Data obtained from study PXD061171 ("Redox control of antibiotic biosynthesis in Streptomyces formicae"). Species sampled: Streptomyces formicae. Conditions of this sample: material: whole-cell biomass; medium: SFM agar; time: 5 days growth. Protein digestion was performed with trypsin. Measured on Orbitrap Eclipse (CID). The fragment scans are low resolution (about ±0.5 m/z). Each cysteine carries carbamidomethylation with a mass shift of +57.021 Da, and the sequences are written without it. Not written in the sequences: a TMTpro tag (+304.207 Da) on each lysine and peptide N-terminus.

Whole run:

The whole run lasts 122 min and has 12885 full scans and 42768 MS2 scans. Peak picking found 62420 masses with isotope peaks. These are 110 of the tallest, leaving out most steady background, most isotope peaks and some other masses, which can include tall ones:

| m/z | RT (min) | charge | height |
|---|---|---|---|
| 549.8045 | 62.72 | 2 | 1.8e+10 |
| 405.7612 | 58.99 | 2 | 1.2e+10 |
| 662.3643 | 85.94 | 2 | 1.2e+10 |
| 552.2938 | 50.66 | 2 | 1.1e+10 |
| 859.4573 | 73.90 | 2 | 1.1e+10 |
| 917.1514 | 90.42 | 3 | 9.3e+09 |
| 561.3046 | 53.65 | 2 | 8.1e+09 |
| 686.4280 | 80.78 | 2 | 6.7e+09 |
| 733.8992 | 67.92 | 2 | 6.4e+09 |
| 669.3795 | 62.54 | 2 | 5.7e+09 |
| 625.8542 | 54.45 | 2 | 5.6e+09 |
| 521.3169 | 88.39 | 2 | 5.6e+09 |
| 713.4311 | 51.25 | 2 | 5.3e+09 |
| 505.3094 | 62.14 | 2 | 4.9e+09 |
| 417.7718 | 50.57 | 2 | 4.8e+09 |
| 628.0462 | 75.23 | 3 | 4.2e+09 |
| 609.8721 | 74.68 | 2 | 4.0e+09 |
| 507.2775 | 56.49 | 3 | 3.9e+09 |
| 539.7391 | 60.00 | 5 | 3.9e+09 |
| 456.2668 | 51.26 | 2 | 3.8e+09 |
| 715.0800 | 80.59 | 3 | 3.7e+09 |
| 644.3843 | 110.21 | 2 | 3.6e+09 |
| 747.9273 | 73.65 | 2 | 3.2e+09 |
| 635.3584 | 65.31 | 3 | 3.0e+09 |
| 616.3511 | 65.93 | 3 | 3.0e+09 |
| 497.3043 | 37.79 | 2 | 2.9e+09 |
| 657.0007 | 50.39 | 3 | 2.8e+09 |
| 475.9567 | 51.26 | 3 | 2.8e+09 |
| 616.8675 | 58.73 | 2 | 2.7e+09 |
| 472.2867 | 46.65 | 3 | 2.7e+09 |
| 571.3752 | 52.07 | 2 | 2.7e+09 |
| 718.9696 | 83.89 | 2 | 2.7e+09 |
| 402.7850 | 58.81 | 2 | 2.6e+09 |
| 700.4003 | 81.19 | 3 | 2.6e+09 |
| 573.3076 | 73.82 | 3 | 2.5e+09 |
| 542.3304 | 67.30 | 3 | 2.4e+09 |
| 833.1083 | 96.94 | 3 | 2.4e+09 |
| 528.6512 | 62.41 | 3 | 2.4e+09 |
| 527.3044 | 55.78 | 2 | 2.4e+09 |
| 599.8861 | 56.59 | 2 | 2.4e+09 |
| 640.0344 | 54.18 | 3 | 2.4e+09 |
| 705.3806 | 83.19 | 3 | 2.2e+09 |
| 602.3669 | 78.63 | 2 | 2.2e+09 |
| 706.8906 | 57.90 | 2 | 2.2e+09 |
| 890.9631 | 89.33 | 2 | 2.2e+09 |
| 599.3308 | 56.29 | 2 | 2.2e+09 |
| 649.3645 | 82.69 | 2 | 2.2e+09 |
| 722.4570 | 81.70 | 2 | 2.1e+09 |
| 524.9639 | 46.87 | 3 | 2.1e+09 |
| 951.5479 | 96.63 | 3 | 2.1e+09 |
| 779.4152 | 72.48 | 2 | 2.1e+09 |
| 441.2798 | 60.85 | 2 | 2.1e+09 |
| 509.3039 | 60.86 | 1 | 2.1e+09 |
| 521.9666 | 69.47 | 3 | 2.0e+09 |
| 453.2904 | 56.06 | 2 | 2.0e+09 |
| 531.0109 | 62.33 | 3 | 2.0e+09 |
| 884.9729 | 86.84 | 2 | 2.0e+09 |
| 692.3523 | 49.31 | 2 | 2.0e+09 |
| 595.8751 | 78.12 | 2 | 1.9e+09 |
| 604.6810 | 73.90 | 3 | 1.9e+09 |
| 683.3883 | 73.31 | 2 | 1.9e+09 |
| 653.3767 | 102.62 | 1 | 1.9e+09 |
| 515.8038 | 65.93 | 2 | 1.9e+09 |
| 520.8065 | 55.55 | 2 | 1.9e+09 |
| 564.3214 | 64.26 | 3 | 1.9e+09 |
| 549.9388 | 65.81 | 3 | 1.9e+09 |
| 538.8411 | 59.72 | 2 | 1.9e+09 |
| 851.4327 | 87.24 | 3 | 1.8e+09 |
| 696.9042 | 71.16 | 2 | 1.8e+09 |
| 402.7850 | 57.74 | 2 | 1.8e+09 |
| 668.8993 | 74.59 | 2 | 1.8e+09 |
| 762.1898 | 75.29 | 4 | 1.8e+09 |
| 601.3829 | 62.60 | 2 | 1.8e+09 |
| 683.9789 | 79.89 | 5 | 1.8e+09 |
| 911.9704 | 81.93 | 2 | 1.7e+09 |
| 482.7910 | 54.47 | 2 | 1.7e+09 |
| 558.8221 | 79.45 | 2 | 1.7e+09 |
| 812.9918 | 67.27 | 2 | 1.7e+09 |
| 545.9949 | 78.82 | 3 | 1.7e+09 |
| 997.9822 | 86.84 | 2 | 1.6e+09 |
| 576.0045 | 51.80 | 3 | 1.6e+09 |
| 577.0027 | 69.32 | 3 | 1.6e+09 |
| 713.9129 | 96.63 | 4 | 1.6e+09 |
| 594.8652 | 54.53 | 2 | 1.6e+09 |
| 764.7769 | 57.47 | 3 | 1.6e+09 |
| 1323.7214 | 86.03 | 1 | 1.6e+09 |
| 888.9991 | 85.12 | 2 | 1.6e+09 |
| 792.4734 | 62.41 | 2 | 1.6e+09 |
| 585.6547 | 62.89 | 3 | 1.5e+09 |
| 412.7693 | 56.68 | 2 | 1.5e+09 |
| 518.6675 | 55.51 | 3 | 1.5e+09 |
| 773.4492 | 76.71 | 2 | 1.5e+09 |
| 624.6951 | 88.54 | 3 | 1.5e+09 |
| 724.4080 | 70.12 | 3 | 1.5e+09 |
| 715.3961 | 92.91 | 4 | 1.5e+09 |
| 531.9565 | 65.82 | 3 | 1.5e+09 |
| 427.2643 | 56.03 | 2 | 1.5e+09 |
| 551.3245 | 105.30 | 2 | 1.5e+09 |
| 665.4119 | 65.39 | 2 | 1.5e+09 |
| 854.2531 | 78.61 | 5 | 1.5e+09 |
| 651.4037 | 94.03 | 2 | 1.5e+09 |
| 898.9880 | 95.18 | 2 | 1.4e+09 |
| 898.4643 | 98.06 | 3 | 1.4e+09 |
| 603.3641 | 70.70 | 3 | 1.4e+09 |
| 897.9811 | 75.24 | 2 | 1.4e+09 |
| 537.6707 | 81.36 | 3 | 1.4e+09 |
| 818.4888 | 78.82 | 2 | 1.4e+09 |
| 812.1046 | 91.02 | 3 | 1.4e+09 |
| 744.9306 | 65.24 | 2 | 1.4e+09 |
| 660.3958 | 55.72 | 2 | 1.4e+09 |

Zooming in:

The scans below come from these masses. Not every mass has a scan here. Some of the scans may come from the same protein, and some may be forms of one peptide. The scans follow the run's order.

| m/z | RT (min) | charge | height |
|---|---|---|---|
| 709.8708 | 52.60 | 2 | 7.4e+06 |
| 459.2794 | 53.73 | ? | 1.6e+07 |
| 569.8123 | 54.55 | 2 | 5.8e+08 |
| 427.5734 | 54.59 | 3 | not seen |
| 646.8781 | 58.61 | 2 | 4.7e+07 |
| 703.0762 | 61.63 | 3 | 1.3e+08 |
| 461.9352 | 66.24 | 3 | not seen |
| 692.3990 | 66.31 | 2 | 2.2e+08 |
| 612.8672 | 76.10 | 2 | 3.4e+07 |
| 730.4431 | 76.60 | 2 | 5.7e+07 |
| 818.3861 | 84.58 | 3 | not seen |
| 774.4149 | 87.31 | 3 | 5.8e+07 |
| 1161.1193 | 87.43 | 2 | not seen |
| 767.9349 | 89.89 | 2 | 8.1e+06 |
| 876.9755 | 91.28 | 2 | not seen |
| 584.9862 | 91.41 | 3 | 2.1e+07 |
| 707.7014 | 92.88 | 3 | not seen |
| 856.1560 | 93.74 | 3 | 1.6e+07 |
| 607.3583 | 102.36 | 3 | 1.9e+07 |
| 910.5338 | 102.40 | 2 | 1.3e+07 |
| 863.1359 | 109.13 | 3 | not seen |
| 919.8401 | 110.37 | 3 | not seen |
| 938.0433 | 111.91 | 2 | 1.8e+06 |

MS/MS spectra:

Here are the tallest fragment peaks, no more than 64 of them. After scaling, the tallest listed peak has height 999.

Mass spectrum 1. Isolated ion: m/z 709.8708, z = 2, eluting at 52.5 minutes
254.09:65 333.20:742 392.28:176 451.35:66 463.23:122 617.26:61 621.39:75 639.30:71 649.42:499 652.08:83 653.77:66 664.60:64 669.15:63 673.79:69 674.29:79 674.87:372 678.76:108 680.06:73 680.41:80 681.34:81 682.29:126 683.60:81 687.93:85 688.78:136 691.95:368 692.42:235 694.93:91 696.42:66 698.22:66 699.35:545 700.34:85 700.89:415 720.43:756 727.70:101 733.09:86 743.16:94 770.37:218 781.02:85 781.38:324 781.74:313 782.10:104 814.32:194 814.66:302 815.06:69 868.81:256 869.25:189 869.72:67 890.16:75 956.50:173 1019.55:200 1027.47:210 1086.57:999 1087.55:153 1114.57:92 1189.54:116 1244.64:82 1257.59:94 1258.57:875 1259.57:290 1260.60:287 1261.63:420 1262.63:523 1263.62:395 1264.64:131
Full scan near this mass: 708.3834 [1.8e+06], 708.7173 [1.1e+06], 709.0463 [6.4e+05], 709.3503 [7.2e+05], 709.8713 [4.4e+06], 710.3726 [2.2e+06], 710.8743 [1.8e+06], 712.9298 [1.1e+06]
Rank 1: SAWAPGPDGTR
Confidence: confident
Not ruled out: none found
Fragment annotation:
254.09 65 ?
333.20 742 y3+
392.28 176 b1+
451.35 66 ?
463.23 122 b2+
617.26 61 ?
621.39 75 a3+
639.30 71 ?
649.42 499 b3+
652.08 83 ?
653.77 66 ?
664.60 64 ?
669.15 63 ?
673.79 69 ?
674.29 79 ?
674.87 372 ?
678.76 108 ?
680.06 73 ?
680.41 80 ?
681.34 81 y7-H2O+
682.29 126 y7-NH3+
683.60 81 ?
687.93 85 ?
688.78 136 ?
691.95 368 ?
692.42 235 a4+
694.93 91 ?
696.42 66 ?
698.22 66 ?
699.35 545 y7+
700.34 85 y7+ M+1
700.89 415 prec-H2O++
720.43 756 b4+
727.70 101 ?
733.09 86 ?
743.16 94 ?
770.37 218 y8+
781.02 85 ?
781.38 324 ?
781.74 313 ?
782.10 104 ?
814.32 194 ?
814.66 302 ?
815.06 69 ?
868.81 256 ?
869.25 189 ?
869.72 67 ?
890.16 75 ?
956.50 173 y9+
1019.55 200 ?
1027.47 210 y10+
1086.57 999 b8+
1087.55 153 b8+ M+1
1114.57 92 ?
1189.54 116 ?
1244.64 82 b10+
1257.59 94 ?
1258.57 875 ?
1259.57 290 ?
1260.60 287 ?
1261.63 420 ?
1262.63 523 ?
1263.62 395 ?
1264.64 131 ?

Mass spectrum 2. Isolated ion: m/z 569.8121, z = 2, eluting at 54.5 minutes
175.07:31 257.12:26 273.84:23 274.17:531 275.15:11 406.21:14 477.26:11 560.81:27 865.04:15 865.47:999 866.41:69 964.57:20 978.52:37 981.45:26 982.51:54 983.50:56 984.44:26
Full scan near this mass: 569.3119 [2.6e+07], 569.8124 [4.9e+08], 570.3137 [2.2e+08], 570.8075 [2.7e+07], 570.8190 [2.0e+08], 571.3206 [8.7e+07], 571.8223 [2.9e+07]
Rank 1: TAWSDVR
Confidence: confident
Not ruled out: none found
Fragment annotation:
175.07 31 y1+
257.12 26 y2-NH3+
273.84 23 ?
274.17 531 y2+
275.15 11 ?
406.21 14 b1+
477.26 11 b2+
560.81 27 prec-H2O++
865.04 15 ?
865.47 999 b5+
866.41 69 b5+ M+1
964.57 20 b6+
978.52 37 ?
981.45 26 ?
982.51 54 ?
983.50 56 ?
984.44 26 ?

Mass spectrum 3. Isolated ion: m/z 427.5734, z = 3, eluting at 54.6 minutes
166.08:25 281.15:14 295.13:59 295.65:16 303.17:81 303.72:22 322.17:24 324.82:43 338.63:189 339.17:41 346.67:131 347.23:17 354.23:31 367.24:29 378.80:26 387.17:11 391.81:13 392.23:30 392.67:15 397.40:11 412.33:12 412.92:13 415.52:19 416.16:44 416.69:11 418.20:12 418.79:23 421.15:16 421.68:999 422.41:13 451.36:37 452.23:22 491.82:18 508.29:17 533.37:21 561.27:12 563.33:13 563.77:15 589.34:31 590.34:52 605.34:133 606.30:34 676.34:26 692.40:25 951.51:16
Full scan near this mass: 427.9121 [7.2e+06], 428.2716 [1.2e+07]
Rank 1: FHSPGYLR
Confidence: confident
Not ruled out: none found
Fragment annotation:
166.08 25 ?
281.15 14 ?
295.13 59 ?
295.65 16 ?
303.17 81 y5++
303.72 22 ?
322.17 24 ?
324.82 43 ?
338.63 189 b3++
339.17 41 ?
346.67 131 y6++
347.23 17 ?
354.23 31 ?
367.24 29 ?
378.80 26 ?
387.17 11 ?
391.81 13 ?
392.23 30 ?
392.67 15 ?
397.40 11 ?
412.33 12 ?
412.92 13 ?
415.52 19 ?
416.16 44 ?
416.69 11 ?
418.20 12 ?
418.79 23 ?
421.15 16 ?
421.68 999 prec-H2O+++
422.41 13 ?
451.36 37 y3+
452.23 22 ?
491.82 18 ?
508.29 17 y4+
533.37 21 ?
561.27 12 ?
563.33 13 ?
563.77 15 ?
589.34 31 b2+
590.34 52 ?
605.34 133 y5+
606.30 34 y5+ M+1
676.34 26 b3+
692.40 25 y6+
951.51 16 ?

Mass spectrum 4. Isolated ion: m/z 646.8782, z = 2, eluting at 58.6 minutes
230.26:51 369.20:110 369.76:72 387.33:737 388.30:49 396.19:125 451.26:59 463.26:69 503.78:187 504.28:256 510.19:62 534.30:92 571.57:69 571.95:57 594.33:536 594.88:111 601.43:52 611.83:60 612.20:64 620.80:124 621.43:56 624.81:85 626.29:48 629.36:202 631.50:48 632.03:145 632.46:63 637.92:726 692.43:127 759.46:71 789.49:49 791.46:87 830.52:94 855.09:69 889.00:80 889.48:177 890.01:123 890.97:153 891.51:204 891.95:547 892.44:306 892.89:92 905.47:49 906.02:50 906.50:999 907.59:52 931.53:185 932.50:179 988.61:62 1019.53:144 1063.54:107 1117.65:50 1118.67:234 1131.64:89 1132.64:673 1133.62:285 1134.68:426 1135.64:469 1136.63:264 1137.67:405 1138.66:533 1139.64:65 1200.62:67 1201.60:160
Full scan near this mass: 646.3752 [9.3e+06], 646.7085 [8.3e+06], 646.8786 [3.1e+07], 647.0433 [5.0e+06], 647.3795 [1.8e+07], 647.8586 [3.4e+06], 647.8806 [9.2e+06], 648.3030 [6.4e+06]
Rank 1: GTASAVDLVR
Confidence: confident
Not ruled out: none found
Fragment annotation:
230.26 51 ?
369.20 110 y3-H2O+
369.76 72 ?
387.33 737 y3+
388.30 49 y3+ M+1
396.19 125 ?
451.26 59 ?
463.26 69 b2+
503.78 187 ?
504.28 256 ?
510.19 62 ?
534.30 92 b3+
571.57 69 ?
571.95 57 ?
594.33 536 ?
594.88 111 ?
601.43 52 y5+
611.83 60 ?
612.20 64 ?
620.80 124 ?
621.43 56 b4+
624.81 85 ?
626.29 48 ?
629.36 202 ?
631.50 48 ?
632.03 145 ?
632.46 63 ?
637.92 726 prec-H2O++
692.43 127 b5+
759.46 71 y7+
789.49 49 ?
791.46 87 b6+
830.52 94 y8+
855.09 69 ?
889.00 80 ?
889.48 177 ?
890.01 123 ?
890.97 153 ?
891.51 204 ?
891.95 547 ?
892.44 306 ?
892.89 92 ?
905.47 49 ?
906.02 50 ?
906.50 999 b7+
907.59 52 b7+ M+1
931.53 185 y9+
932.50 179 ?
988.61 62 ?
1019.53 144 b8+
1063.54 107 ?
1117.65 50 ?
1118.67 234 b9+
1131.64 89 ?
1132.64 673 ?
1133.62 285 ?
1134.68 426 ?
1135.64 469 ?
1136.63 264 ?
1137.67 405 ?
1138.66 533 ?
1139.64 65 ?
1200.62 67 ?
1201.60 160 ?

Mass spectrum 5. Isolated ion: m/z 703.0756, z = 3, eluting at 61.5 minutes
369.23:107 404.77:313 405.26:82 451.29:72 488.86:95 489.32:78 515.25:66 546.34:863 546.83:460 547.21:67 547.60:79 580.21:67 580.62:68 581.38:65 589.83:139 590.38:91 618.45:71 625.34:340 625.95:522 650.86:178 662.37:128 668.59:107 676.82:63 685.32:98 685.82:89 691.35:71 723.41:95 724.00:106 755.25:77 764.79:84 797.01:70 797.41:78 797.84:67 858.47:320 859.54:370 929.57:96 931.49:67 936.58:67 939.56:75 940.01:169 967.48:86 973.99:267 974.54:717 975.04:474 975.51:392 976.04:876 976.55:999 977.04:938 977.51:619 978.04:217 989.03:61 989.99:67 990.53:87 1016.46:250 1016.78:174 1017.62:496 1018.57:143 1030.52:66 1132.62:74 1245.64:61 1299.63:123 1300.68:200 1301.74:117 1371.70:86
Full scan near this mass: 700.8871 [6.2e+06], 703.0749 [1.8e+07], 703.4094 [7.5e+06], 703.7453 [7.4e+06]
Rank 1: KAPADSAPVFGPSVR
Confidence: confident
Not ruled out: none found
Fragment annotation:
369.23 107 b1++
404.77 313 b2++
405.26 82 ?
451.29 72 ?
488.86 95 b4++
489.32 78 ?
515.25 66 y5+
546.34 863 b5++
546.83 460 ?
547.21 67 ?
547.60 79 ?
580.21 67 ?
580.62 68 ?
581.38 65 ?
589.83 139 b6++
590.38 91 ?
618.45 71 ?
625.34 340 b7++
625.95 522 ?
650.86 178 ?
662.37 128 y6+
668.59 107 ?
676.82 63 y14-H2O++
685.32 98 ?
685.82 89 y14++
691.35 71 ?
723.41 95 b9++
724.00 106 ?
755.25 77 ?
764.79 84 ?
797.01 70 b10++
797.41 78 ?
797.84 67 ?
858.47 320 y8+
859.54 370 ?
929.57 96 y9+
931.49 67 ?
936.58 67 ?
939.56 75 ?
940.01 169 ?
967.48 86 b14++
973.99 267 ?
974.54 717 ?
975.04 474 ?
975.51 392 ?
976.04 876 ?
976.55 999 b4+
977.04 938 ?
977.51 619 ?
978.04 217 ?
989.03 61 ?
989.99 67 ?
990.53 87 ?
1016.46 250 y10+
1016.78 174 ?
1017.62 496 ?
1018.57 143 ?
1030.52 66 ?
1132.62 74 ?
1245.64 61 ?
1299.63 123 y13+
1300.68 200 ?
1301.74 117 ?
1371.70 86 ?

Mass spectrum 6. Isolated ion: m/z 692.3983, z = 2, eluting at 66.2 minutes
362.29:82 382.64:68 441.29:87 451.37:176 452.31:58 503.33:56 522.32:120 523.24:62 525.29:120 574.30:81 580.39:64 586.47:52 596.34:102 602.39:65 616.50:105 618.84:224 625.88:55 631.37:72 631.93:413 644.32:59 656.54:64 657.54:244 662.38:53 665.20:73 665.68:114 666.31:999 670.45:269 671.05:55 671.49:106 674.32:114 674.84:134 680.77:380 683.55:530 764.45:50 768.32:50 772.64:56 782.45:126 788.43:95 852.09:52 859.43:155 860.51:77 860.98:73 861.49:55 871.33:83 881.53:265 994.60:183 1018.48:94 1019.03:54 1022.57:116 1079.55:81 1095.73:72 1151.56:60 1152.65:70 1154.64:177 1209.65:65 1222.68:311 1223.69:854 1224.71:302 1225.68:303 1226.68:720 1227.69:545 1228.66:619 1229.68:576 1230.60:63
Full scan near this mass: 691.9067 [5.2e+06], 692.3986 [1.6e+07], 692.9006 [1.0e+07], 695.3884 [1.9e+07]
Rank 1: GYASVVLTGGR
Confidence: fairly confident
Not ruled out: none found
Fragment annotation:
362.29 82 b1+
382.64 68 ?
441.29 87 ?
451.37 176 ?
452.31 58 ?
503.33 56 y5+
522.32 120 ?
523.24 62 ?
525.29 120 b2+
574.30 81 ?
580.39 64 ?
586.47 52 ?
596.34 102 b3+
602.39 65 y6+
616.50 105 ?
618.84 224 ?
625.88 55 ?
631.37 72 ?
631.93 413 ?
644.32 59 ?
656.54 64 ?
657.54 244 ?
662.38 53 ?
665.20 73 ?
665.68 114 ?
666.31 999 ?
670.45 269 ?
671.05 55 ?
671.49 106 ?
674.32 114 ?
674.84 134 ?
680.77 380 ?
683.55 530 prec-H2O++
764.45 50 b5-H2O+
768.32 50 ?
772.64 56 ?
782.45 126 b5+
788.43 95 y8+
852.09 52 ?
859.43 155 y9+
860.51 77 y9+ M+1
860.98 73 ?
861.49 55 ?
871.33 83 ?
881.53 265 b6+
994.60 183 b7+
1018.48 94 ?
1019.03 54 ?
1022.57 116 y10+
1079.55 81 ?
1095.73 72 b8+
1151.56 60 ?
1152.65 70 b9+
1154.64 177 ?
1209.65 65 b10+
1222.68 311 ?
1223.69 854 ?
1224.71 302 ?
1225.68 303 ?
1226.68 720 ?
1227.69 545 ?
1228.66 619 ?
1229.68 576 ?
1230.60 63 ?

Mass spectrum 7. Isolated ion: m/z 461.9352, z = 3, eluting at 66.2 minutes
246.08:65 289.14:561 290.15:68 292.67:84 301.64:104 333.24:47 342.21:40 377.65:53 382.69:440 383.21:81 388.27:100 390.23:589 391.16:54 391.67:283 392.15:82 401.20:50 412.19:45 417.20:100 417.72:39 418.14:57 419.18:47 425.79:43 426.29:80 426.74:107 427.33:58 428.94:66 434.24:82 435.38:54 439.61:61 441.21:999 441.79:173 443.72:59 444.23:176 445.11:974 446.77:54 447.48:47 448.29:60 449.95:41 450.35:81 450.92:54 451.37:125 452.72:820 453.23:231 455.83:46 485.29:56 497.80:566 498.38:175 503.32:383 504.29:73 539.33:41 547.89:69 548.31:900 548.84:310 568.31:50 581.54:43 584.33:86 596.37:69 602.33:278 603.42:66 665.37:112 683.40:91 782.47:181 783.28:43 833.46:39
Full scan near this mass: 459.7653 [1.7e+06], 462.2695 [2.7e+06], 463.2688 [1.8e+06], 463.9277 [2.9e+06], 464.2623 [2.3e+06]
The same neutral mass as scan 6, in a different charge state and at about the same time. Recurring here: scan 6's b3+, b5+, y5+ and y6+.
Rank 1: GYASVVLTGGR
Confidence: confident
Not ruled out: none found
Fragment annotation:
246.08 65 ?
289.14 561 y3+
290.15 68 ?
292.67 84 y6-H2O++
301.64 104 y6++
333.24 47 ?
342.21 40 ?
377.65 53 ?
382.69 440 b5-H2O++
383.21 81 ?
388.27 100 ?
390.23 589 y4+
391.16 54 y4+ M+1
391.67 283 b5++
392.15 82 ?
401.20 50 ?
412.19 45 ?
417.20 100 ?
417.72 39 ?
418.14 57 ?
419.18 47 ?
425.79 43 ?
426.29 80 ?
426.74 107 ?
427.33 58 ?
428.94 66 ?
434.24 82 ?
435.38 54 ?
439.61 61 ?
441.21 999 b6++
441.79 173 ?
443.72 59 ?
444.23 176 ?
445.11 974 ?
446.77 54 ?
447.48 47 ?
448.29 60 ?
449.95 41 ?
450.35 81 ?
450.92 54 ?
451.37 125 ?
452.72 820 ?
453.23 231 ?
455.83 46 ?
485.29 56 y5-H2O+
497.80 566 b7++
498.38 175 ?
503.32 383 y5+
504.29 73 y5+ M+1
539.33 41 ?
547.89 69 ?
548.31 900 b8++
548.84 310 ?
568.31 50 ?
581.54 43 ?
584.33 86 y6-H2O+
596.37 69 b3+
602.33 278 y6+
603.42 66 y6+ M+1
665.37 112 b4-H2O+
683.40 91 b4+
782.47 181 b5+
783.28 43 b5+ M+1
833.46 39 ?

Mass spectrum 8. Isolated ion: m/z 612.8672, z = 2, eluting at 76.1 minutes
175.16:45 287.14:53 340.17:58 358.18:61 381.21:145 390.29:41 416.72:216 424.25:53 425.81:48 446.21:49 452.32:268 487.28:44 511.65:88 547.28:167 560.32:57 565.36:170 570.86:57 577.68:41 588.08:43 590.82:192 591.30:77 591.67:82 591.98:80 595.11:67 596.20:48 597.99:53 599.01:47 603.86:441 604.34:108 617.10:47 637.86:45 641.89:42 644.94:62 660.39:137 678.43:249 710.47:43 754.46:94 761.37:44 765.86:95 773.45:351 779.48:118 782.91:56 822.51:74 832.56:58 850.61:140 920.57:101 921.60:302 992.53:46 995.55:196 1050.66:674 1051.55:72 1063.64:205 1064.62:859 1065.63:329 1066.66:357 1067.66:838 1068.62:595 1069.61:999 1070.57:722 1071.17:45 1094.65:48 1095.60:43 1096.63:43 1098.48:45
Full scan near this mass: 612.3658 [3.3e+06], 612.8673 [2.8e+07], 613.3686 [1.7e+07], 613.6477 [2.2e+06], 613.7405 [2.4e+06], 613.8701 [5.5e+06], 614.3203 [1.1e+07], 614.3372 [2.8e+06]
Rank 1: FLITAAER
Confidence: confident
Not ruled out: none found
Fragment annotation:
175.16 45 y1+
287.14 53 y2-NH3+
340.17 58 ?
358.18 61 y3-NH3+
381.21 145 ?
390.29 41 ?
416.72 216 ?
424.25 53 a1+
425.81 48 ?
446.21 49 y4+
452.32 268 b1+
487.28 44 ?
511.65 88 ?
547.28 167 y5+
560.32 57 ?
565.36 170 b2+
570.86 57 ?
577.68 41 ?
588.08 43 ?
590.82 192 ?
591.30 77 ?
591.67 82 ?
591.98 80 ?
595.11 67 ?
596.20 48 ?
597.99 53 ?
599.01 47 ?
603.86 441 prec-H2O++
604.34 108 ?
617.10 47 ?
637.86 45 ?
641.89 42 ?
644.94 62 ?
660.39 137 y6+
678.43 249 b3+
710.47 43 ?
754.46 94 ?
761.37 44 ?
765.86 95 ?
773.45 351 y7+
779.48 118 b4+
782.91 56 ?
822.51 74 a5+
832.56 58 b5-H2O+
850.61 140 b5+
920.57 101 ?
921.60 302 b6+
992.53 46 ?
995.55 196 ?
1050.66 674 b7+
1051.55 72 b7+ M+1
1063.64 205 ?
1064.62 859 ?
1065.63 329 ?
1066.66 357 ?
1067.66 838 ?
1068.62 595 ?
1069.61 999 ?
1070.57 722 ?
1071.17 45 ?
1094.65 48 ?
1095.60 43 ?
1096.63 43 ?
1098.48 45 ?

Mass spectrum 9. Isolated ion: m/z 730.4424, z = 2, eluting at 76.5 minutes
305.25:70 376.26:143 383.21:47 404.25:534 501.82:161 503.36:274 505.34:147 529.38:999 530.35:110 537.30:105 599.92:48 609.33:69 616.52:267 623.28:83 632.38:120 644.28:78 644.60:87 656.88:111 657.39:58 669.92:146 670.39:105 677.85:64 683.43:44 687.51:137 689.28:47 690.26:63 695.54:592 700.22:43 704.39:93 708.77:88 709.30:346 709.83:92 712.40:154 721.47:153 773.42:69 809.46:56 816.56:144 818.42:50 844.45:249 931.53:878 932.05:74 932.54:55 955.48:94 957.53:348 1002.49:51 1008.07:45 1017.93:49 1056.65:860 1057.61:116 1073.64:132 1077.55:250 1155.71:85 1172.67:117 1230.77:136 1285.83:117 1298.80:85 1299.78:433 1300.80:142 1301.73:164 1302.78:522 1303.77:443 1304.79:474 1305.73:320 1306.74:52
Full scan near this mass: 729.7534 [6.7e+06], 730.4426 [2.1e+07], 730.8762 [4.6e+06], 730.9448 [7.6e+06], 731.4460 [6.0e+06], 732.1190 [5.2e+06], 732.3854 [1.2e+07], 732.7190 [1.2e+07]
Rank 1: VVIAEDAAVLR
Confidence: confident
Not ruled out: none found
Fragment annotation:
305.25 70 ?
376.26 143 a1+
383.21 47 ?
404.25 534 b1+
501.82 161 ?
503.36 274 b2+
505.34 147 ?
529.38 999 y5+
530.35 110 y5+ M+1
537.30 105 ?
599.92 48 ?
609.33 69 ?
616.52 267 b3+
623.28 83 ?
632.38 120 ?
644.28 78 y6+
644.60 87 ?
656.88 111 ?
657.39 58 ?
669.92 146 ?
670.39 105 ?
677.85 64 ?
683.43 44 ?
687.51 137 b4+
689.28 47 ?
690.26 63 ?
695.54 592 ?
700.22 43 ?
704.39 93 ?
708.77 88 ?
709.30 346 ?
709.83 92 ?
712.40 154 ?
721.47 153 prec-H2O++
773.42 69 y7+
809.46 56 ?
816.56 144 b5+
818.42 50 ?
844.45 249 y8+
931.53 878 b6+
932.05 74 ?
932.54 55 ?
955.48 94 ?
957.53 348 y9+
1002.49 51 b7+
1008.07 45 ?
1017.93 49 ?
1056.65 860 y10+
1057.61 116 y10+ M+1
1073.64 132 b8+
1077.55 250 ?
1155.71 85 ?
1172.67 117 b9+
1230.77 136 ?
1285.83 117 b10+
1298.80 85 ?
1299.78 433 ?
1300.80 142 ?
1301.73 164 ?
1302.78 522 ?
1303.77 443 ?
1304.79 474 ?
1305.73 320 ?
1306.74 52 ?

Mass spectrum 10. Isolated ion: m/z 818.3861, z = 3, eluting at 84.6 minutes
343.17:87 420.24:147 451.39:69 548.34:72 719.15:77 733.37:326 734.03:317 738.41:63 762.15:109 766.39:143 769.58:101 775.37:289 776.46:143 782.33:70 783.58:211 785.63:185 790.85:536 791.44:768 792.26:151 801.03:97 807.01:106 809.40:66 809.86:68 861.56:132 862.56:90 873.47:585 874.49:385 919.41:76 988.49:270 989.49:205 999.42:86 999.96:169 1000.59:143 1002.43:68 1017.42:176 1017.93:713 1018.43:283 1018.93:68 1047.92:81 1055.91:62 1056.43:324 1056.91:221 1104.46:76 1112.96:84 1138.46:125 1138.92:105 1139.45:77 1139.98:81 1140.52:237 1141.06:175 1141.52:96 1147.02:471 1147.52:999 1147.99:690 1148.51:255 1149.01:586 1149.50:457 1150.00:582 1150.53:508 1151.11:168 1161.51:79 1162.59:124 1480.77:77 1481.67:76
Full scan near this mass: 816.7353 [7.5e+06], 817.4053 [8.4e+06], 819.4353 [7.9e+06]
Rank 1: unknown

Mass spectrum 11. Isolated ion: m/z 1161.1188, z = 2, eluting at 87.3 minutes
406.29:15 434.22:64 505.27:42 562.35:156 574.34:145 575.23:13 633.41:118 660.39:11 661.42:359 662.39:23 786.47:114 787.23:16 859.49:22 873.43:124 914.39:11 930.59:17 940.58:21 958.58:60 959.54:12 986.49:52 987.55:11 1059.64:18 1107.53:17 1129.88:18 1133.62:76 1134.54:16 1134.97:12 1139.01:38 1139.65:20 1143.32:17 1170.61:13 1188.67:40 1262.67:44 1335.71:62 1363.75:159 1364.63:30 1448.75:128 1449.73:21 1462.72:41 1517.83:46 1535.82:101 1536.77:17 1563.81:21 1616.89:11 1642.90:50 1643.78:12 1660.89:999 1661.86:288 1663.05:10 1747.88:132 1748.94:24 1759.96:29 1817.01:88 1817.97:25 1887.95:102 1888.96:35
Rank 1: EAGVPTVTEFLSPDTGAAVR
Confidence: confident
Not ruled out: none found
Fragment annotation:
406.29 15 a1+
434.22 64 b1+
505.27 42 b2+
562.35 156 b3+
574.34 145 y6+
575.23 13 y6+ M+1
633.41 118 a4+
660.39 11 ?
661.42 359 b4+
662.39 23 b4+ M+1
786.47 114 y8+
787.23 16 ?
859.49 22 b6+
873.43 124 y9+
914.39 11 ?
930.59 17 ?
940.58 21 b7-H2O+
958.58 60 b7+
959.54 12 b7+ M+1
986.49 52 y10+
987.55 11 y10+ M+1
1059.64 18 b8+
1107.53 17 ?
1129.88 18 ?
1133.62 76 y11+
1134.54 16 y11+ M+1
1134.97 12 ?
1139.01 38 ?
1139.65 20 ?
1143.32 17 ?
1170.61 13 b9-H2O+
1188.67 40 b9+
1262.67 44 y12+
1335.71 62 b10+
1363.75 159 y13+
1364.63 30 y13+ M+1
1448.75 128 b11+
1449.73 21 b11+ M+1
1462.72 41 y14+
1517.83 46 b12-H2O+
1535.82 101 b12+
1536.77 17 b12+ M+1
1563.81 21 y15+
1616.89 11 ?
1642.90 50 y16-H2O+
1643.78 12 ?
1660.89 999 y16+
1661.86 288 y16+ M+1
1663.05 10 ?
1747.88 132 b14+
1748.94 24 b14+ M+1
1759.96 29 y17+
1817.01 88 y18+
1817.97 25 y18+ M+1
1887.95 102 y19+
1888.96 35 y19+ M+1

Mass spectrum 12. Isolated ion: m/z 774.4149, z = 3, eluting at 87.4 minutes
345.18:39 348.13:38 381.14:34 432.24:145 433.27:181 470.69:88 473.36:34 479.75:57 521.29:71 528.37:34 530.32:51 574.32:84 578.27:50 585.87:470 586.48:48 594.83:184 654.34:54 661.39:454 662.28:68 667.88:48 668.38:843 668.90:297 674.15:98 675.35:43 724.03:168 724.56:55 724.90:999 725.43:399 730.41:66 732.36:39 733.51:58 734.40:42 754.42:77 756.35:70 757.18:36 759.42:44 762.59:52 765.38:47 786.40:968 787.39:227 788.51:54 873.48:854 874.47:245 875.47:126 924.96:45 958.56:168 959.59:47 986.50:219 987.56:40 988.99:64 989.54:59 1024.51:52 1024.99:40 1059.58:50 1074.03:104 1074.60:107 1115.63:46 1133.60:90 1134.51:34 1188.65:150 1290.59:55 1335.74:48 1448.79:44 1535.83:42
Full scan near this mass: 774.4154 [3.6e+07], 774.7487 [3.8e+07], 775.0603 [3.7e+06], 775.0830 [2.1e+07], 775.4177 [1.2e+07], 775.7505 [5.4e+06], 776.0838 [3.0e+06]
The same neutral mass as scan 11, in a different charge state and at about the same time. The peaks in common include scan 11's b10+, b11+, b12+, y6+, y8+, y9+, y10+ and y11+.
Rank 1: EAGVPTVTEFLSPDTGAAVR
Confidence: confident
Not ruled out: none found
Fragment annotation:
345.18 39 y3+
348.13 38 ?
381.14 34 ?
432.24 145 ?
433.27 181 ?
470.69 88 ?
473.36 34 y5+
479.75 57 ?
521.29 71 ?
528.37 34 ?
530.32 51 ?
574.32 84 y6+
578.27 50 ?
585.87 470 ?
586.48 48 ?
594.83 184 b9++
654.34 54 ?
661.39 454 b4+
662.28 68 b4+ M+1
667.88 48 ?
668.38 843 b10++
668.90 297 ?
674.15 98 ?
675.35 43 ?
724.03 168 ?
724.56 55 ?
724.90 999 b11++
725.43 399 ?
730.41 66 a5+
732.36 39 ?
733.51 58 ?
734.40 42 ?
754.42 77 ?
756.35 70 ?
757.18 36 ?
759.42 44 b12-H2O++
762.59 52 ?
765.38 47 ?
786.40 968 y8+
787.39 227 y8+ M+1
788.51 54 ?
873.48 854 y9+
874.47 245 ?
875.47 126 ?
924.96 45 b15++
958.56 168 b7+
959.59 47 b7+ M+1
986.50 219 y10+
987.56 40 y10+ M+1
988.99 64 b17++
989.54 59 ?
1024.51 52 b18++
1024.99 40 ?
1059.58 50 b8+
1074.03 104 b19++
1074.60 107 ?
1115.63 46 y11-H2O+
1133.60 90 y11+
1134.51 34 y11+ M+1
1188.65 150 b9+
1290.59 55 ?
1335.74 48 b10+
1448.79 44 b11+
1535.83 42 b12+

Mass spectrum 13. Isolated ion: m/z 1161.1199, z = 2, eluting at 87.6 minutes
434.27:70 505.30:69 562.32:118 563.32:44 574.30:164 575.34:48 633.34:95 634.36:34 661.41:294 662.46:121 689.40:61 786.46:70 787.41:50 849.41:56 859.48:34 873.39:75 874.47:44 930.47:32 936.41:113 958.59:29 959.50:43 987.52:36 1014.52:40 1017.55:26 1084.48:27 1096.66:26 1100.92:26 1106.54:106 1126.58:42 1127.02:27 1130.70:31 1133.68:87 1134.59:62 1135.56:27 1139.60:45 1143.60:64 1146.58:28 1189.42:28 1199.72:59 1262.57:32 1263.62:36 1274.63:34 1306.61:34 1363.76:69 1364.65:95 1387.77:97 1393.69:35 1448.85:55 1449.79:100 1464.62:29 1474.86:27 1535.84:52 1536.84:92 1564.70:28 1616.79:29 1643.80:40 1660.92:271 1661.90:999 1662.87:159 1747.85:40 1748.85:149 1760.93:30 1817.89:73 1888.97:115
Same precursor as scan 11 and at about the same time. Recurring here: that scan's b14+, y6+, y8+, y9+, y11+, y12+, y13+ and y16+.
Rank 1: EAGVPTVTEFLSPDTGAAVR
Confidence: confident
Not ruled out: none found
Fragment annotation:
434.27 70 b1+
505.30 69 b2+
562.32 118 b3+
563.32 44 b3+ M+1
574.30 164 y6+
575.34 48 y6+ M+1
633.34 95 a4+
634.36 34 ?
661.41 294 b4+
662.46 121 b4+ M+1
689.40 61 y7+
786.46 70 y8+
787.41 50 ?
849.41 56 ?
859.48 34 b6+
873.39 75 y9+
874.47 44 y9+ M+1
930.47 32 ?
936.41 113 ?
958.59 29 b7+
959.50 43 ?
987.52 36 ?
1014.52 40 ?
1017.55 26 ?
1084.48 27 ?
1096.66 26 ?
1100.92 26 ?
1106.54 106 ?
1126.58 42 ?
1127.02 27 ?
1130.70 31 ?
1133.68 87 y11+
1134.59 62 y11+ M+1
1135.56 27 ?
1139.60 45 ?
1143.60 64 ?
1146.58 28 ?
1189.42 28 ?
1199.72 59 ?
1262.57 32 y12+
1263.62 36 ?
1274.63 34 ?
1306.61 34 ?
1363.76 69 y13+
1364.65 95 ?
1387.77 97 ?
1393.69 35 ?
1448.85 55 b11+
1449.79 100 ?
1464.62 29 ?
1474.86 27 ?
1535.84 52 b12+
1536.84 92 ?
1564.70 28 ?
1616.79 29 ?
1643.80 40 y16-NH3+
1660.92 271 y16+
1661.90 999 ?
1662.87 159 ?
1747.85 40 b14+
1748.85 149 ?
1760.93 30 ?
1817.89 73 ?
1888.97 115 b16-NH3+

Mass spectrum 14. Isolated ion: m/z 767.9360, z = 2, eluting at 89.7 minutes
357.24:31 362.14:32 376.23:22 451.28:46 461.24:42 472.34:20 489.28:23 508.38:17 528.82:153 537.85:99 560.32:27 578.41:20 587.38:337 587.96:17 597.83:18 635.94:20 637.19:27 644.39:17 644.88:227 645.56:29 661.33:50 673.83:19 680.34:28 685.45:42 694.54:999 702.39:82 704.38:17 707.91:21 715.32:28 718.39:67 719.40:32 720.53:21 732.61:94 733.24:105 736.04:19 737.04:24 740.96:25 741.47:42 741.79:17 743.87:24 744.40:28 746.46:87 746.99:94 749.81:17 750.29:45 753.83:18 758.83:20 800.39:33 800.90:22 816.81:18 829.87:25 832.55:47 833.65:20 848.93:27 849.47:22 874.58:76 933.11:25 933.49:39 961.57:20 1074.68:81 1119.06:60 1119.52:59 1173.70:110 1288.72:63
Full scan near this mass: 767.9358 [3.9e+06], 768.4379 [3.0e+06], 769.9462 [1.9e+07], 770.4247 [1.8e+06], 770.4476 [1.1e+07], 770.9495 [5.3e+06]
Rank 1: ALASGGLSLVDVE
Confidence: fairly confident
Not ruled out: none found
Fragment annotation:
357.24 31 ?
362.14 32 y3+
376.23 22 b1+
451.28 46 ?
461.24 42 y4+
472.34 20 ?
489.28 23 b2+
508.38 17 ?
528.82 153 ?
537.85 99 ?
560.32 27 b3+
578.41 20 ?
587.38 337 ?
587.96 17 ?
597.83 18 ?
635.94 20 ?
637.19 27 ?
644.39 17 ?
644.88 227 ?
645.56 29 ?
661.33 50 y6+
673.83 19 ?
680.34 28 ?
685.45 42 ?
694.54 999 ?
702.39 82 ?
704.38 17 b5+
707.91 21 ?
715.32 28 ?
718.39 67 ?
719.40 32 ?
720.53 21 ?
732.61 94 ?
733.24 105 ?
736.04 19 ?
737.04 24 ?
740.96 25 ?
741.47 42 ?
741.79 17 ?
743.87 24 ?
744.40 28 ?
746.46 87 ?
746.99 94 ?
749.81 17 ?
750.29 45 ?
753.83 18 ?
758.83 20 ?
800.39 33 ?
800.90 22 ?
816.81 18 ?
829.87 25 ?
832.55 47 ?
833.65 20 ?
848.93 27 ?
849.47 22 ?
874.58 76 b7+
933.11 25 ?
933.49 39 ?
961.57 20 b8+
1074.68 81 b9+
1119.06 60 ?
1119.52 59 ?
1173.70 110 b10+
1288.72 63 b11+

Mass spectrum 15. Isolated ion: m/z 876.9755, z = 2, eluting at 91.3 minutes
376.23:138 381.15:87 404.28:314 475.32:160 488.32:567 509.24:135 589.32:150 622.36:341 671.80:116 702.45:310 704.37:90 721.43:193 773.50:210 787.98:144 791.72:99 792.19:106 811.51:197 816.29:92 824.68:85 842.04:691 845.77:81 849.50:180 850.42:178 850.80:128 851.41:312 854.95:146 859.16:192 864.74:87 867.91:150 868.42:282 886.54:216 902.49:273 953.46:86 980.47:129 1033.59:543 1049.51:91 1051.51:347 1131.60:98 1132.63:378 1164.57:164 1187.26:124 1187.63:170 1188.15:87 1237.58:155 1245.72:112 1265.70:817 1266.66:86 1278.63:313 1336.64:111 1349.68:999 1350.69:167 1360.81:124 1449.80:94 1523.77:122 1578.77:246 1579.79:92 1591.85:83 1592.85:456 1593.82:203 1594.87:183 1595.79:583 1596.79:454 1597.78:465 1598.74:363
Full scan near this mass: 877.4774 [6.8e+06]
Rank 1: VANIAEFTDALER
Confidence: confident
Not ruled out: none found
Fragment annotation:
376.23 138 a1+
381.15 87 ?
404.28 314 b1+
475.32 160 b2+
488.32 567 y4+
509.24 135 ?
589.32 150 b3+
622.36 341 ?
671.80 116 ?
702.45 310 b4+
704.37 90 y6+
721.43 193 ?
773.50 210 b5+
787.98 144 ?
791.72 99 ?
792.19 106 ?
811.51 197 ?
816.29 92 ?
824.68 85 ?
842.04 691 ?
845.77 81 ?
849.50 180 ?
850.42 178 ?
850.80 128 ?
851.41 312 y7+
854.95 146 ?
859.16 192 ?
864.74 87 ?
867.91 150 prec-H2O++
868.42 282 ?
886.54 216 ?
902.49 273 b6+
953.46 86 ?
980.47 129 y8+
1033.59 543 ?
1049.51 91 b7+
1051.51 347 y9+
1131.60 98 ?
1132.63 378 b8-H2O+
1164.57 164 y10+
1187.26 124 ?
1187.63 170 ?
1188.15 87 ?
1237.58 155 ?
1245.72 112 ?
1265.70 817 b9+
1266.66 86 b9+ M+1
1278.63 313 y11+
1336.64 111 b10+
1349.68 999 y12+
1350.69 167 y12+ M+1
1360.81 124 ?
1449.80 94 b11+
1523.77 122 ?
1578.77 246 b12+
1579.79 92 b12+ M+1
1591.85 83 ?
1592.85 456 ?
1593.82 203 ?
1594.87 183 ?
1595.79 583 ?
1596.79 454 ?
1597.78 465 ?
1598.74 363 ?

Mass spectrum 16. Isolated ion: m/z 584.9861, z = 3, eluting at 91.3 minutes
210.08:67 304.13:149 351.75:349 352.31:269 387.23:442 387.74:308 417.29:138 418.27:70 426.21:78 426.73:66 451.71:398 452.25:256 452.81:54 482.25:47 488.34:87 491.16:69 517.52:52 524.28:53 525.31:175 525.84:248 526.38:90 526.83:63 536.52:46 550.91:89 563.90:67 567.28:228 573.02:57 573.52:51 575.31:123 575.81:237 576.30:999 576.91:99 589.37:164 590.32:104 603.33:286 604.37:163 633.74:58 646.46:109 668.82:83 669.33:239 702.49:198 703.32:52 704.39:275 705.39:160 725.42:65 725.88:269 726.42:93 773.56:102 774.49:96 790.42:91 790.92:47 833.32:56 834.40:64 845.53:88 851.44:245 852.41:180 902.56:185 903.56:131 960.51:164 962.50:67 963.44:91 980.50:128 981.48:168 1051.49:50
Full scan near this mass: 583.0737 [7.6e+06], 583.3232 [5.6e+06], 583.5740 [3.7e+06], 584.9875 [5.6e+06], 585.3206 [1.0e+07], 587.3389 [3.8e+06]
Same neutral mass as scan 15, in a different charge state and at about the same time. Recurring here: that scan's b4+, b5+, b6+, y4+, y6+, y7+, y8+ and y9+.
Rank 1: VANIAEFTDALER
Confidence: confident
Not ruled out: none found
Fragment annotation:
210.08 67 ?
304.13 149 y2+
351.75 349 b4++
352.31 269 ?
387.23 442 b5++
387.74 308 ?
417.29 138 y3+
418.27 70 ?
426.21 78 y7++
426.73 66 ?
451.71 398 b6++
452.25 256 ?
452.81 54 ?
482.25 47 ?
488.34 87 y4+
491.16 69 ?
517.52 52 ?
524.28 53 ?
525.31 175 b7++
525.84 248 ?
526.38 90 ?
526.83 63 ?
536.52 46 ?
550.91 89 ?
563.90 67 ?
567.28 228 ?
573.02 57 ?
573.52 51 ?
575.31 123 ?
575.81 237 ?
576.30 999 b8++
576.91 99 ?
589.37 164 b3+
590.32 104 ?
603.33 286 y5+
604.37 163 ?
633.74 58 ?
646.46 109 ?
668.82 83 ?
669.33 239 b10++
702.49 198 b4+
703.32 52 b4+ M+1
704.39 275 y6+
705.39 160 y6+ M+1
725.42 65 ?
725.88 269 b11++
726.42 93 ?
773.56 102 b5+
774.49 96 ?
790.42 91 ?
790.92 47 ?
833.32 56 ?
834.40 64 y7-NH3+
845.53 88 ?
851.44 245 y7+
852.41 180 ?
902.56 185 b6+
903.56 131 b6+ M+1
960.51 164 ?
962.50 67 y8-H2O+
963.44 91 y8-NH3+
980.50 128 y8+
981.48 168 ?
1051.49 50 y9+

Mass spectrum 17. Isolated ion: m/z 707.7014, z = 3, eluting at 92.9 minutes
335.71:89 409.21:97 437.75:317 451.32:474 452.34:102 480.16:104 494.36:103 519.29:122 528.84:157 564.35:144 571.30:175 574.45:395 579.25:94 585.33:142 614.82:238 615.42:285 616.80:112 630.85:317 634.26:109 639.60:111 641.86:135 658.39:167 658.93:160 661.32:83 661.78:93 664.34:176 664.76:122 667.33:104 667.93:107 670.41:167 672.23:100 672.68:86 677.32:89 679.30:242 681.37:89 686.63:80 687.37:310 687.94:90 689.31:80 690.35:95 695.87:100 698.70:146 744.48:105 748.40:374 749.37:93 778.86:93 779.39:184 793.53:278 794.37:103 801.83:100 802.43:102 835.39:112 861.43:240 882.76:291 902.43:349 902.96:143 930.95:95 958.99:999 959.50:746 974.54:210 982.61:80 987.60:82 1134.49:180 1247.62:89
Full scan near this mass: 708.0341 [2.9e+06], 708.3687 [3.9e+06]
Rank 1: EHVFGLCLLNDWSAR
Confidence: confident
Not ruled out: none found
Fragment annotation:
335.71 89 b3++
409.21 97 b4++
437.75 317 b5++
451.32 474 ?
452.34 102 ?
480.16 104 ?
494.36 103 b6++
519.29 122 y4+
528.84 157 ?
564.35 144 ?
571.30 175 b2+
574.45 395 b7++
579.25 94 ?
585.33 142 ?
614.82 238 ?
615.42 285 ?
616.80 112 ?
630.85 317 b8++
634.26 109 y5+
639.60 111 ?
641.86 135 ?
658.39 167 ?
658.93 160 ?
661.32 83 ?
661.78 93 ?
664.34 176 ?
664.76 122 ?
667.33 104 ?
667.93 107 ?
670.41 167 b3+
672.23 100 ?
672.68 86 ?
677.32 89 ?
679.30 242 ?
681.37 89 ?
686.63 80 ?
687.37 310 b9++
687.94 90 ?
689.31 80 ?
690.35 95 ?
695.87 100 ?
698.70 146 ?
744.48 105 b10++
748.40 374 y6+
749.37 93 y6+ M+1
778.86 93 ?
779.39 184 ?
793.53 278 ?
794.37 103 ?
801.83 100 b11++
802.43 102 ?
835.39 112 ?
861.43 240 y7+
882.76 291 ?
902.43 349 ?
902.96 143 ?
930.95 95 ?
958.99 999 ?
959.50 746 ?
974.54 210 y8+
982.61 80 ?
987.60 82 b6+
1134.49 180 y9+
1247.62 89 y10+

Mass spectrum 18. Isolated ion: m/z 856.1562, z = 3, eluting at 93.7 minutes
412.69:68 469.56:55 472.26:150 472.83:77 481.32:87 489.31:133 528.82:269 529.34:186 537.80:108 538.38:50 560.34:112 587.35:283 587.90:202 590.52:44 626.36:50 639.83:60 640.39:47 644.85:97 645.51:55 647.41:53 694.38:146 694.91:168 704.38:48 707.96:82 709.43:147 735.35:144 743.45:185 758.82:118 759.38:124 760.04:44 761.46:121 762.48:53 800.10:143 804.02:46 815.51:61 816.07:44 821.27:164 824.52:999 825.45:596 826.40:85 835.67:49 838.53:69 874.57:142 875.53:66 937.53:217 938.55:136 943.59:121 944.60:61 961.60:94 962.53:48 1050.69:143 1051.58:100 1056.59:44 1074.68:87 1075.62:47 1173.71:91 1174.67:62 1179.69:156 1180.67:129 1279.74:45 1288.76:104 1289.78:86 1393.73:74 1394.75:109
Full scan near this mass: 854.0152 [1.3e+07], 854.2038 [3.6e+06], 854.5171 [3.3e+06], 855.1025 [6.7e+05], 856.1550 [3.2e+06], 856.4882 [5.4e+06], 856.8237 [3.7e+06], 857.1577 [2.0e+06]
Relative to scan 14, the neutral mass is about 1031.59 Da heavier. Recurring here: that scan's b3+, b5+, b7+, b8+, b9+, b10+ and b11+. Shifted by that mass: that scan's y3+ to 1393.73 (y13+ here).
Rank 1: ALASGGLSLVDVELLPTHGGSIR
Confidence: confident
Not ruled out: none found
Fragment annotation:
412.69 68 y8++
469.56 55 ?
472.26 150 y5-NH3+
472.83 77 ?
481.32 87 b8++
489.31 133 y5+
528.82 269 ?
529.34 186 ?
537.80 108 ?
538.38 50 ?
560.34 112 b3+
587.35 283 ?
587.90 202 ?
590.52 44 y11++
626.36 50 y6+
639.83 60 y12++
640.39 47 ?
644.85 97 b11++
645.51 55 ?
647.41 53 b4+
694.38 146 ?
694.91 168 b12++
704.38 48 b5+
707.96 82 ?
709.43 147 y7-H2O+
735.35 144 ?
743.45 185 b6-H2O+
758.82 118 ?
759.38 124 b13++
760.04 44 ?
761.46 121 b6+
762.48 53 b6+ M+1
800.10 143 ?
804.02 46 ?
815.51 61 b14++
816.07 44 ?
821.27 164 ?
824.52 999 y8+
825.45 596 y8+ M+1
826.40 85 ?
835.67 49 ?
838.53 69 ?
874.57 142 b7+
875.53 66 b7+ M+1
937.53 217 y9+
938.55 136 y9+ M+1
943.59 121 b8-H2O+
944.60 61 b8-H2O+ M+1
961.60 94 b8+
962.53 48 b8+ M+1
1050.69 143 y10+
1051.58 100 y10+ M+1
1056.59 44 b9-H2O+
1074.68 87 b9+
1075.62 47 b9+ M+1
1173.71 91 b10+
1174.67 62 b10+ M+1
1179.69 156 y11+
1180.67 129 y11+ M+1
1279.74 45 ?
1288.76 104 b11+
1289.78 86 b11+ M+1
1393.73 74 y13+
1394.75 109 ?

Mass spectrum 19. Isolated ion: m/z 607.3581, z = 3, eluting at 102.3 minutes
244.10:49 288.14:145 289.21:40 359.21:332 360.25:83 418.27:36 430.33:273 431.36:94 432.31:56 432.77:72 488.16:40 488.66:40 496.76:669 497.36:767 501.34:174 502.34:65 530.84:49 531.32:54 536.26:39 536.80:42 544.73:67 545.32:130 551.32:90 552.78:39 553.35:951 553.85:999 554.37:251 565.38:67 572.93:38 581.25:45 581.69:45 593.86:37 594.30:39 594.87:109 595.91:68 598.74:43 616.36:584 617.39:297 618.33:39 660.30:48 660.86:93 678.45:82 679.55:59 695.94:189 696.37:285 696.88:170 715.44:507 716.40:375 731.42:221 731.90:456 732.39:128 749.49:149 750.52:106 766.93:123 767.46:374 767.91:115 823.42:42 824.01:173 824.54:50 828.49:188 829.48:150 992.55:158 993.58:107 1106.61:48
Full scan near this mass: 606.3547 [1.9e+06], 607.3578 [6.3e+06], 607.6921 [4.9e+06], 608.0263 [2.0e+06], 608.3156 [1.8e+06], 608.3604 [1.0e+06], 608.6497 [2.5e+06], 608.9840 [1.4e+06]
Rank 1: IFLANELVDAAALR
Confidence: confident
Not ruled out: none found
Fragment annotation:
244.10 49 ?
288.14 145 y2+
289.21 40 ?
359.21 332 y3+
360.25 83 y3+ M+1
418.27 36 b1+
430.33 273 y4+
431.36 94 y4+ M+1
432.31 56 ?
432.77 72 ?
488.16 40 ?
488.66 40 ?
496.76 669 b6++
497.36 767 ?
501.34 174 y5+
502.34 65 y5+ M+1
530.84 49 ?
531.32 54 ?
536.26 39 y10++
536.80 42 ?
544.73 67 ?
545.32 130 ?
551.32 90 ?
552.78 39 ?
553.35 951 b7++
553.85 999 ?
554.37 251 ?
565.38 67 b2+
572.93 38 ?
581.25 45 ?
581.69 45 ?
593.86 37 b8-H2O++
594.30 39 ?
594.87 109 ?
595.91 68 ?
598.74 43 ?
616.36 584 y6+
617.39 297 y6+ M+1
618.33 39 ?
660.30 48 ?
660.86 93 b9++
678.45 82 b3+
679.55 59 ?
695.94 189 ?
696.37 285 b10++
696.88 170 ?
715.44 507 y7+
716.40 375 ?
731.42 221 ?
731.90 456 b11++
732.39 128 ?
749.49 149 b4+
750.52 106 ?
766.93 123 b12++
767.46 374 ?
767.91 115 ?
823.42 42 b13++
824.01 173 ?
824.54 50 ?
828.49 188 y8+
829.48 150 ?
992.55 158 b6+
993.58 107 b6+ M+1
1106.61 48 ?

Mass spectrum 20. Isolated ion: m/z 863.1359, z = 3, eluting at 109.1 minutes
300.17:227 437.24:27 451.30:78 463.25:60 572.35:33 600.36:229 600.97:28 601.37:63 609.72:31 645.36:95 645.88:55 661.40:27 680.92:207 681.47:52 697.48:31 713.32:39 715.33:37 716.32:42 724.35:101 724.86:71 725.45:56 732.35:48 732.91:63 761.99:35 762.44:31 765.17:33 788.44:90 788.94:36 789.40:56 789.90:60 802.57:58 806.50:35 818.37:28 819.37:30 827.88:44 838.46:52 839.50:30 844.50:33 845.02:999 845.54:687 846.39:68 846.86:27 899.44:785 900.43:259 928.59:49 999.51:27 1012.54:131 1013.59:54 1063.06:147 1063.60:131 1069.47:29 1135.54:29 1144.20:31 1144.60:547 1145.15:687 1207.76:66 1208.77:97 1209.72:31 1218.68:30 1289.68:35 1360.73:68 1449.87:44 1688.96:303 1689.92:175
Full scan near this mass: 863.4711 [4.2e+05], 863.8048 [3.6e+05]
Rank 1: TLWLLDTAAASQLPPELYPPS
Confidence: fairly confident
Not ruled out: none found
Fragment annotation:
300.17 227 y3+
437.24 27 ?
451.30 78 ?
463.25 60 y4+
572.35 33 ?
600.36 229 ?
600.97 28 ?
601.37 63 ?
609.72 31 ?
645.36 95 b9++
645.88 55 ?
661.40 27 ?
680.92 207 b10++
681.47 52 ?
697.48 31 ?
713.32 39 ?
715.33 37 ?
716.32 42 ?
724.35 101 b11++
724.86 71 ?
725.45 56 ?
732.35 48 ?
732.91 63 ?
761.99 35 ?
762.44 31 ?
765.17 33 ?
788.44 90 b12++
788.94 36 ?
789.40 56 ?
789.90 60 ?
802.57 58 ?
806.50 35 ?
818.37 28 b4+
819.37 30 ?
827.88 44 ?
838.46 52 ?
839.50 30 ?
844.50 33 ?
845.02 999 b13++
845.54 687 ?
846.39 68 ?
846.86 27 ?
899.44 785 y8+
900.43 259 y8+ M+1
928.59 49 ?
999.51 27 ?
1012.54 131 y9+
1013.59 54 y9+ M+1
1063.06 147 b17++
1063.60 131 ?
1069.47 29 ?
1135.54 29 ?
1144.20 31 ?
1144.60 547 b18++
1145.15 687 ?
1207.76 66 ?
1208.77 97 ?
1209.72 31 ?
1218.68 30 b8+
1289.68 35 b9+
1360.73 68 b10+
1449.87 44 ?
1688.96 303 b13+
1689.92 175 b13+ M+1

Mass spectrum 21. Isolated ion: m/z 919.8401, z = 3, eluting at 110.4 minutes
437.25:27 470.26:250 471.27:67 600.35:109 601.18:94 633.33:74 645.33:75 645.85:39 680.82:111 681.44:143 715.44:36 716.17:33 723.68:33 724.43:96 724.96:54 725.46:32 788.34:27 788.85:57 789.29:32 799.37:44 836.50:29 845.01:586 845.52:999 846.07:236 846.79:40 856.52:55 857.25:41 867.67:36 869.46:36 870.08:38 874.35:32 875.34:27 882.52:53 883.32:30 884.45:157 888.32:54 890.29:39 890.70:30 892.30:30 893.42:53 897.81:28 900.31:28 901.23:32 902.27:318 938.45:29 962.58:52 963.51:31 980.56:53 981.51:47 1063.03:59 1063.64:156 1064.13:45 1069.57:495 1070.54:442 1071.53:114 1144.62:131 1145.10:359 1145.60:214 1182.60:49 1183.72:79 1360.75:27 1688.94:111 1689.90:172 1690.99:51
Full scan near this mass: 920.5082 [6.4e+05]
Relative to scan 20, this peptide measures about 170.11 Da heavier. Recurring here: scan 20's b10+, b10++, b11++, b12++, b13+, b13++, b17++ and b18++. Moved by the same mass: scan 20's y3+ to 470.26 (y5+ here), y4+ to 633.33 (y6+ here), y8+ to 1069.57 (y10+ here), y9+ to 1182.60 (y11+ here).
Rank 1: TLWLLDTAAASQLPPELYPPSVA
Confidence: fairly confident
Not ruled out: none found
Fragment annotation:
437.25 27 ?
470.26 250 y5+
471.27 67 y5+ M+1
600.35 109 ?
601.18 94 ?
633.33 74 y6+
645.33 75 ?
645.85 39 ?
680.82 111 b10++
681.44 143 ?
715.44 36 b11-H2O++
716.17 33 ?
723.68 33 ?
724.43 96 b11++
724.96 54 ?
725.46 32 ?
788.34 27 b12++
788.85 57 ?
789.29 32 ?
799.37 44 ?
836.50 29 ?
845.01 586 b13++
845.52 999 ?
846.07 236 ?
846.79 40 ?
856.52 55 ?
857.25 41 ?
867.67 36 ?
869.46 36 ?
870.08 38 ?
874.35 32 ?
875.34 27 ?
882.52 53 ?
883.32 30 ?
884.45 157 b14-H2O++
888.32 54 ?
890.29 39 ?
890.70 30 ?
892.30 30 ?
893.42 53 b14++
897.81 28 ?
900.31 28 ?
901.23 32 ?
902.27 318 ?
938.45 29 ?
962.58 52 ?
963.51 31 ?
980.56 53 ?
981.51 47 ?
1063.03 59 b17++
1063.64 156 ?
1064.13 45 ?
1069.57 495 y10+
1070.54 442 ?
1071.53 114 ?
1144.62 131 ?
1145.10 359 b18++
1145.60 214 ?
1182.60 49 y11+
1183.72 79 ?
1360.75 27 b10+
1688.94 111 b13+
1689.90 172 ?
1690.99 51 ?

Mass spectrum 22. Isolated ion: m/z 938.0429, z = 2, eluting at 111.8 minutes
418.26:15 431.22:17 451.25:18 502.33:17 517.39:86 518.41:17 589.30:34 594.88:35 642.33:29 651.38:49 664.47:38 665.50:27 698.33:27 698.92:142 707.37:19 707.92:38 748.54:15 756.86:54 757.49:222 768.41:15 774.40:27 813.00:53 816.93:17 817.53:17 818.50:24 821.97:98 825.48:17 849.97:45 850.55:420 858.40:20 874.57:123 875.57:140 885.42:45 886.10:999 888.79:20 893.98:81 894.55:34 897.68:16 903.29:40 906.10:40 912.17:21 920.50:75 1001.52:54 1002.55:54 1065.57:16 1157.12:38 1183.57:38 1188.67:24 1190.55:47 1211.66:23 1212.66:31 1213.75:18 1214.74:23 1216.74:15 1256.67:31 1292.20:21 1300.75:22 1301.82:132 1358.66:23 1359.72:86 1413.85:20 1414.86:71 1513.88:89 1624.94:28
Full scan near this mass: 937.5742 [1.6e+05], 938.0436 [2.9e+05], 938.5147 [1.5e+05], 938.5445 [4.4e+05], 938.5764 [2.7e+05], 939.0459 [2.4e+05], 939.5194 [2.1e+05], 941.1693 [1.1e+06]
Rank 1: LVFPIPELSIVEGAS
Confidence: confident
Not ruled out: none found
Fragment annotation:
418.26 15 ?
431.22 17 ?
451.25 18 ?
502.33 17 ?
517.39 86 b2+
518.41 17 b2+ M+1
589.30 34 ?
594.88 35 ?
642.33 29 ?
651.38 49 ?
664.47 38 b3+
665.50 27 ?
698.33 27 ?
698.92 142 ?
707.37 19 ?
707.92 38 ?
748.54 15 ?
756.86 54 ?
757.49 222 y8-H2O+
768.41 15 ?
774.40 27 ?
813.00 53 ?
816.93 17 ?
817.53 17 ?
818.50 24 ?
821.97 98 ?
825.48 17 ?
849.97 45 ?
850.55 420 ?
858.40 20 ?
874.57 123 b5+
875.57 140 ?
885.42 45 ?
886.10 999 ?
888.79 20 ?
893.98 81 ?
894.55 34 ?
897.68 16 ?
903.29 40 ?
906.10 40 ?
912.17 21 ?
920.50 75 ?
1001.52 54 y10+
1002.55 54 ?
1065.57 16 ?
1157.12 38 ?
1183.57 38 ?
1188.67 24 ?
1190.55 47 ?
1211.66 23 y12+
1212.66 31 ?
1213.75 18 ?
1214.74 23 ?
1216.74 15 ?
1256.67 31 ?
1292.20 21 ?
1300.75 22 b9+
1301.82 132 ?
1358.66 23 y13+
1359.72 86 ?
1413.85 20 b10+
1414.86 71 ?
1513.88 89 ?
1624.94 28 ?

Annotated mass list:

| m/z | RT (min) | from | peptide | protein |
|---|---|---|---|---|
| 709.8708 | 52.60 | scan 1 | SAWAPGPDGTR | fumarylacetoacetase (A0A291QD69) |
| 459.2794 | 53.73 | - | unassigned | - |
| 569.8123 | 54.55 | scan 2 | TAWSDVR | fumarylacetoacetase (A0A291QD69) |
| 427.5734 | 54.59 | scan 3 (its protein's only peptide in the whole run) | FHSPGYLR | bioA (rests on one peptide) |
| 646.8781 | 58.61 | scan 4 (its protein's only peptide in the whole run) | GTASAVDLVR | Acetolactate synthase large subunit (A0A291QKH5) (rests on one peptide) |
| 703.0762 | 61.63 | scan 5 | KAPADSAPVFGPSVR | fumarylacetoacetase (A0A291QD69) |
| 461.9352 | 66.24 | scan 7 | GYASVVLTGGR | pgl |
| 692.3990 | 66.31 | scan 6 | GYASVVLTGGR | pgl |
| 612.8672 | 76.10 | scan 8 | FLITAAER | Methyltransferase, putative (A0A291Q106) |
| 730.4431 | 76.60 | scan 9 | VVIAEDAAVLR | Putative two-component system response regulator (A0A291QMH9) |
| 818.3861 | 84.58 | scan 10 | unassigned | - |
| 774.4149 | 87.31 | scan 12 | EAGVPTVTEFLSPDTGAAVR | Methyltransferase, putative (A0A291Q106) |
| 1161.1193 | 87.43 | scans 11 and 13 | EAGVPTVTEFLSPDTGAAVR | Methyltransferase, putative (A0A291Q106) |
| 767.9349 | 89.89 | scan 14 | ALASGGLSLVDVE | Methyltransferase, putative (A0A291Q106) |
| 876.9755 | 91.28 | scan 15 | VANIAEFTDALER | Putative two-component system response regulator (A0A291QMH9) |
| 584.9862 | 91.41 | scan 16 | VANIAEFTDALER | Putative two-component system response regulator (A0A291QMH9) |
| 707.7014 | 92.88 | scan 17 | EHVFGLCLLNDWSAR | fumarylacetoacetase (A0A291QD69) |
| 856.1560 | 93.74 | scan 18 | ALASGGLSLVDVELLPTHGGSIR | Methyltransferase, putative (A0A291Q106) |
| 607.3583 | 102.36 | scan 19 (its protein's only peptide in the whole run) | IFLANELVDAAALR | Low-specificity D-threonine aldolase (A0A291QFC8) (rests on one peptide) |
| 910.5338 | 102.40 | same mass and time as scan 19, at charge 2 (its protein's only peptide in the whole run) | IFLANELVDAAALR | Low-specificity D-threonine aldolase (A0A291QFC8) (rests on one peptide) |
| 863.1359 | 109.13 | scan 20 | TLWLLDTAAASQLPPELYPPS | pgl |
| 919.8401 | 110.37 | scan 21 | TLWLLDTAAASQLPPELYPPSVA | pgl |
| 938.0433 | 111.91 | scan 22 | LVFPIPELSIVEGAS | Methyltransferase, putative (A0A291Q106) |

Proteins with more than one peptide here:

- Scans 1, 2, 5 and 17: 4 peptides of fumarylacetoacetase (KY5_4722c, A0A291QD69). These scans cover residues 93-99, 194-208, 236-250 and 405-415 of its 429 residues.
- Scans 6, 7, 20 and 21: 3 peptides of 6-phosphogluconolactonase (pgl, A0A291Q556). These scans cover residues 36-46 and 237-259 of its 259 residues.
- Scans 8, 11, 12, 13, 14, 18 and 22: 5 peptides of Methyltransferase, putative (KY5_0156c, A0A291Q106). These scans cover residues 140-159, 232-254, 305-312 and 400-414 of its 420 residues.
- Scans 9, 15 and 16: 2 peptides of Putative two-component system response regulator (KY5_7698c, A0A291QMH9). These scans cover residues 17-27 and 124-136 of its 228 residues.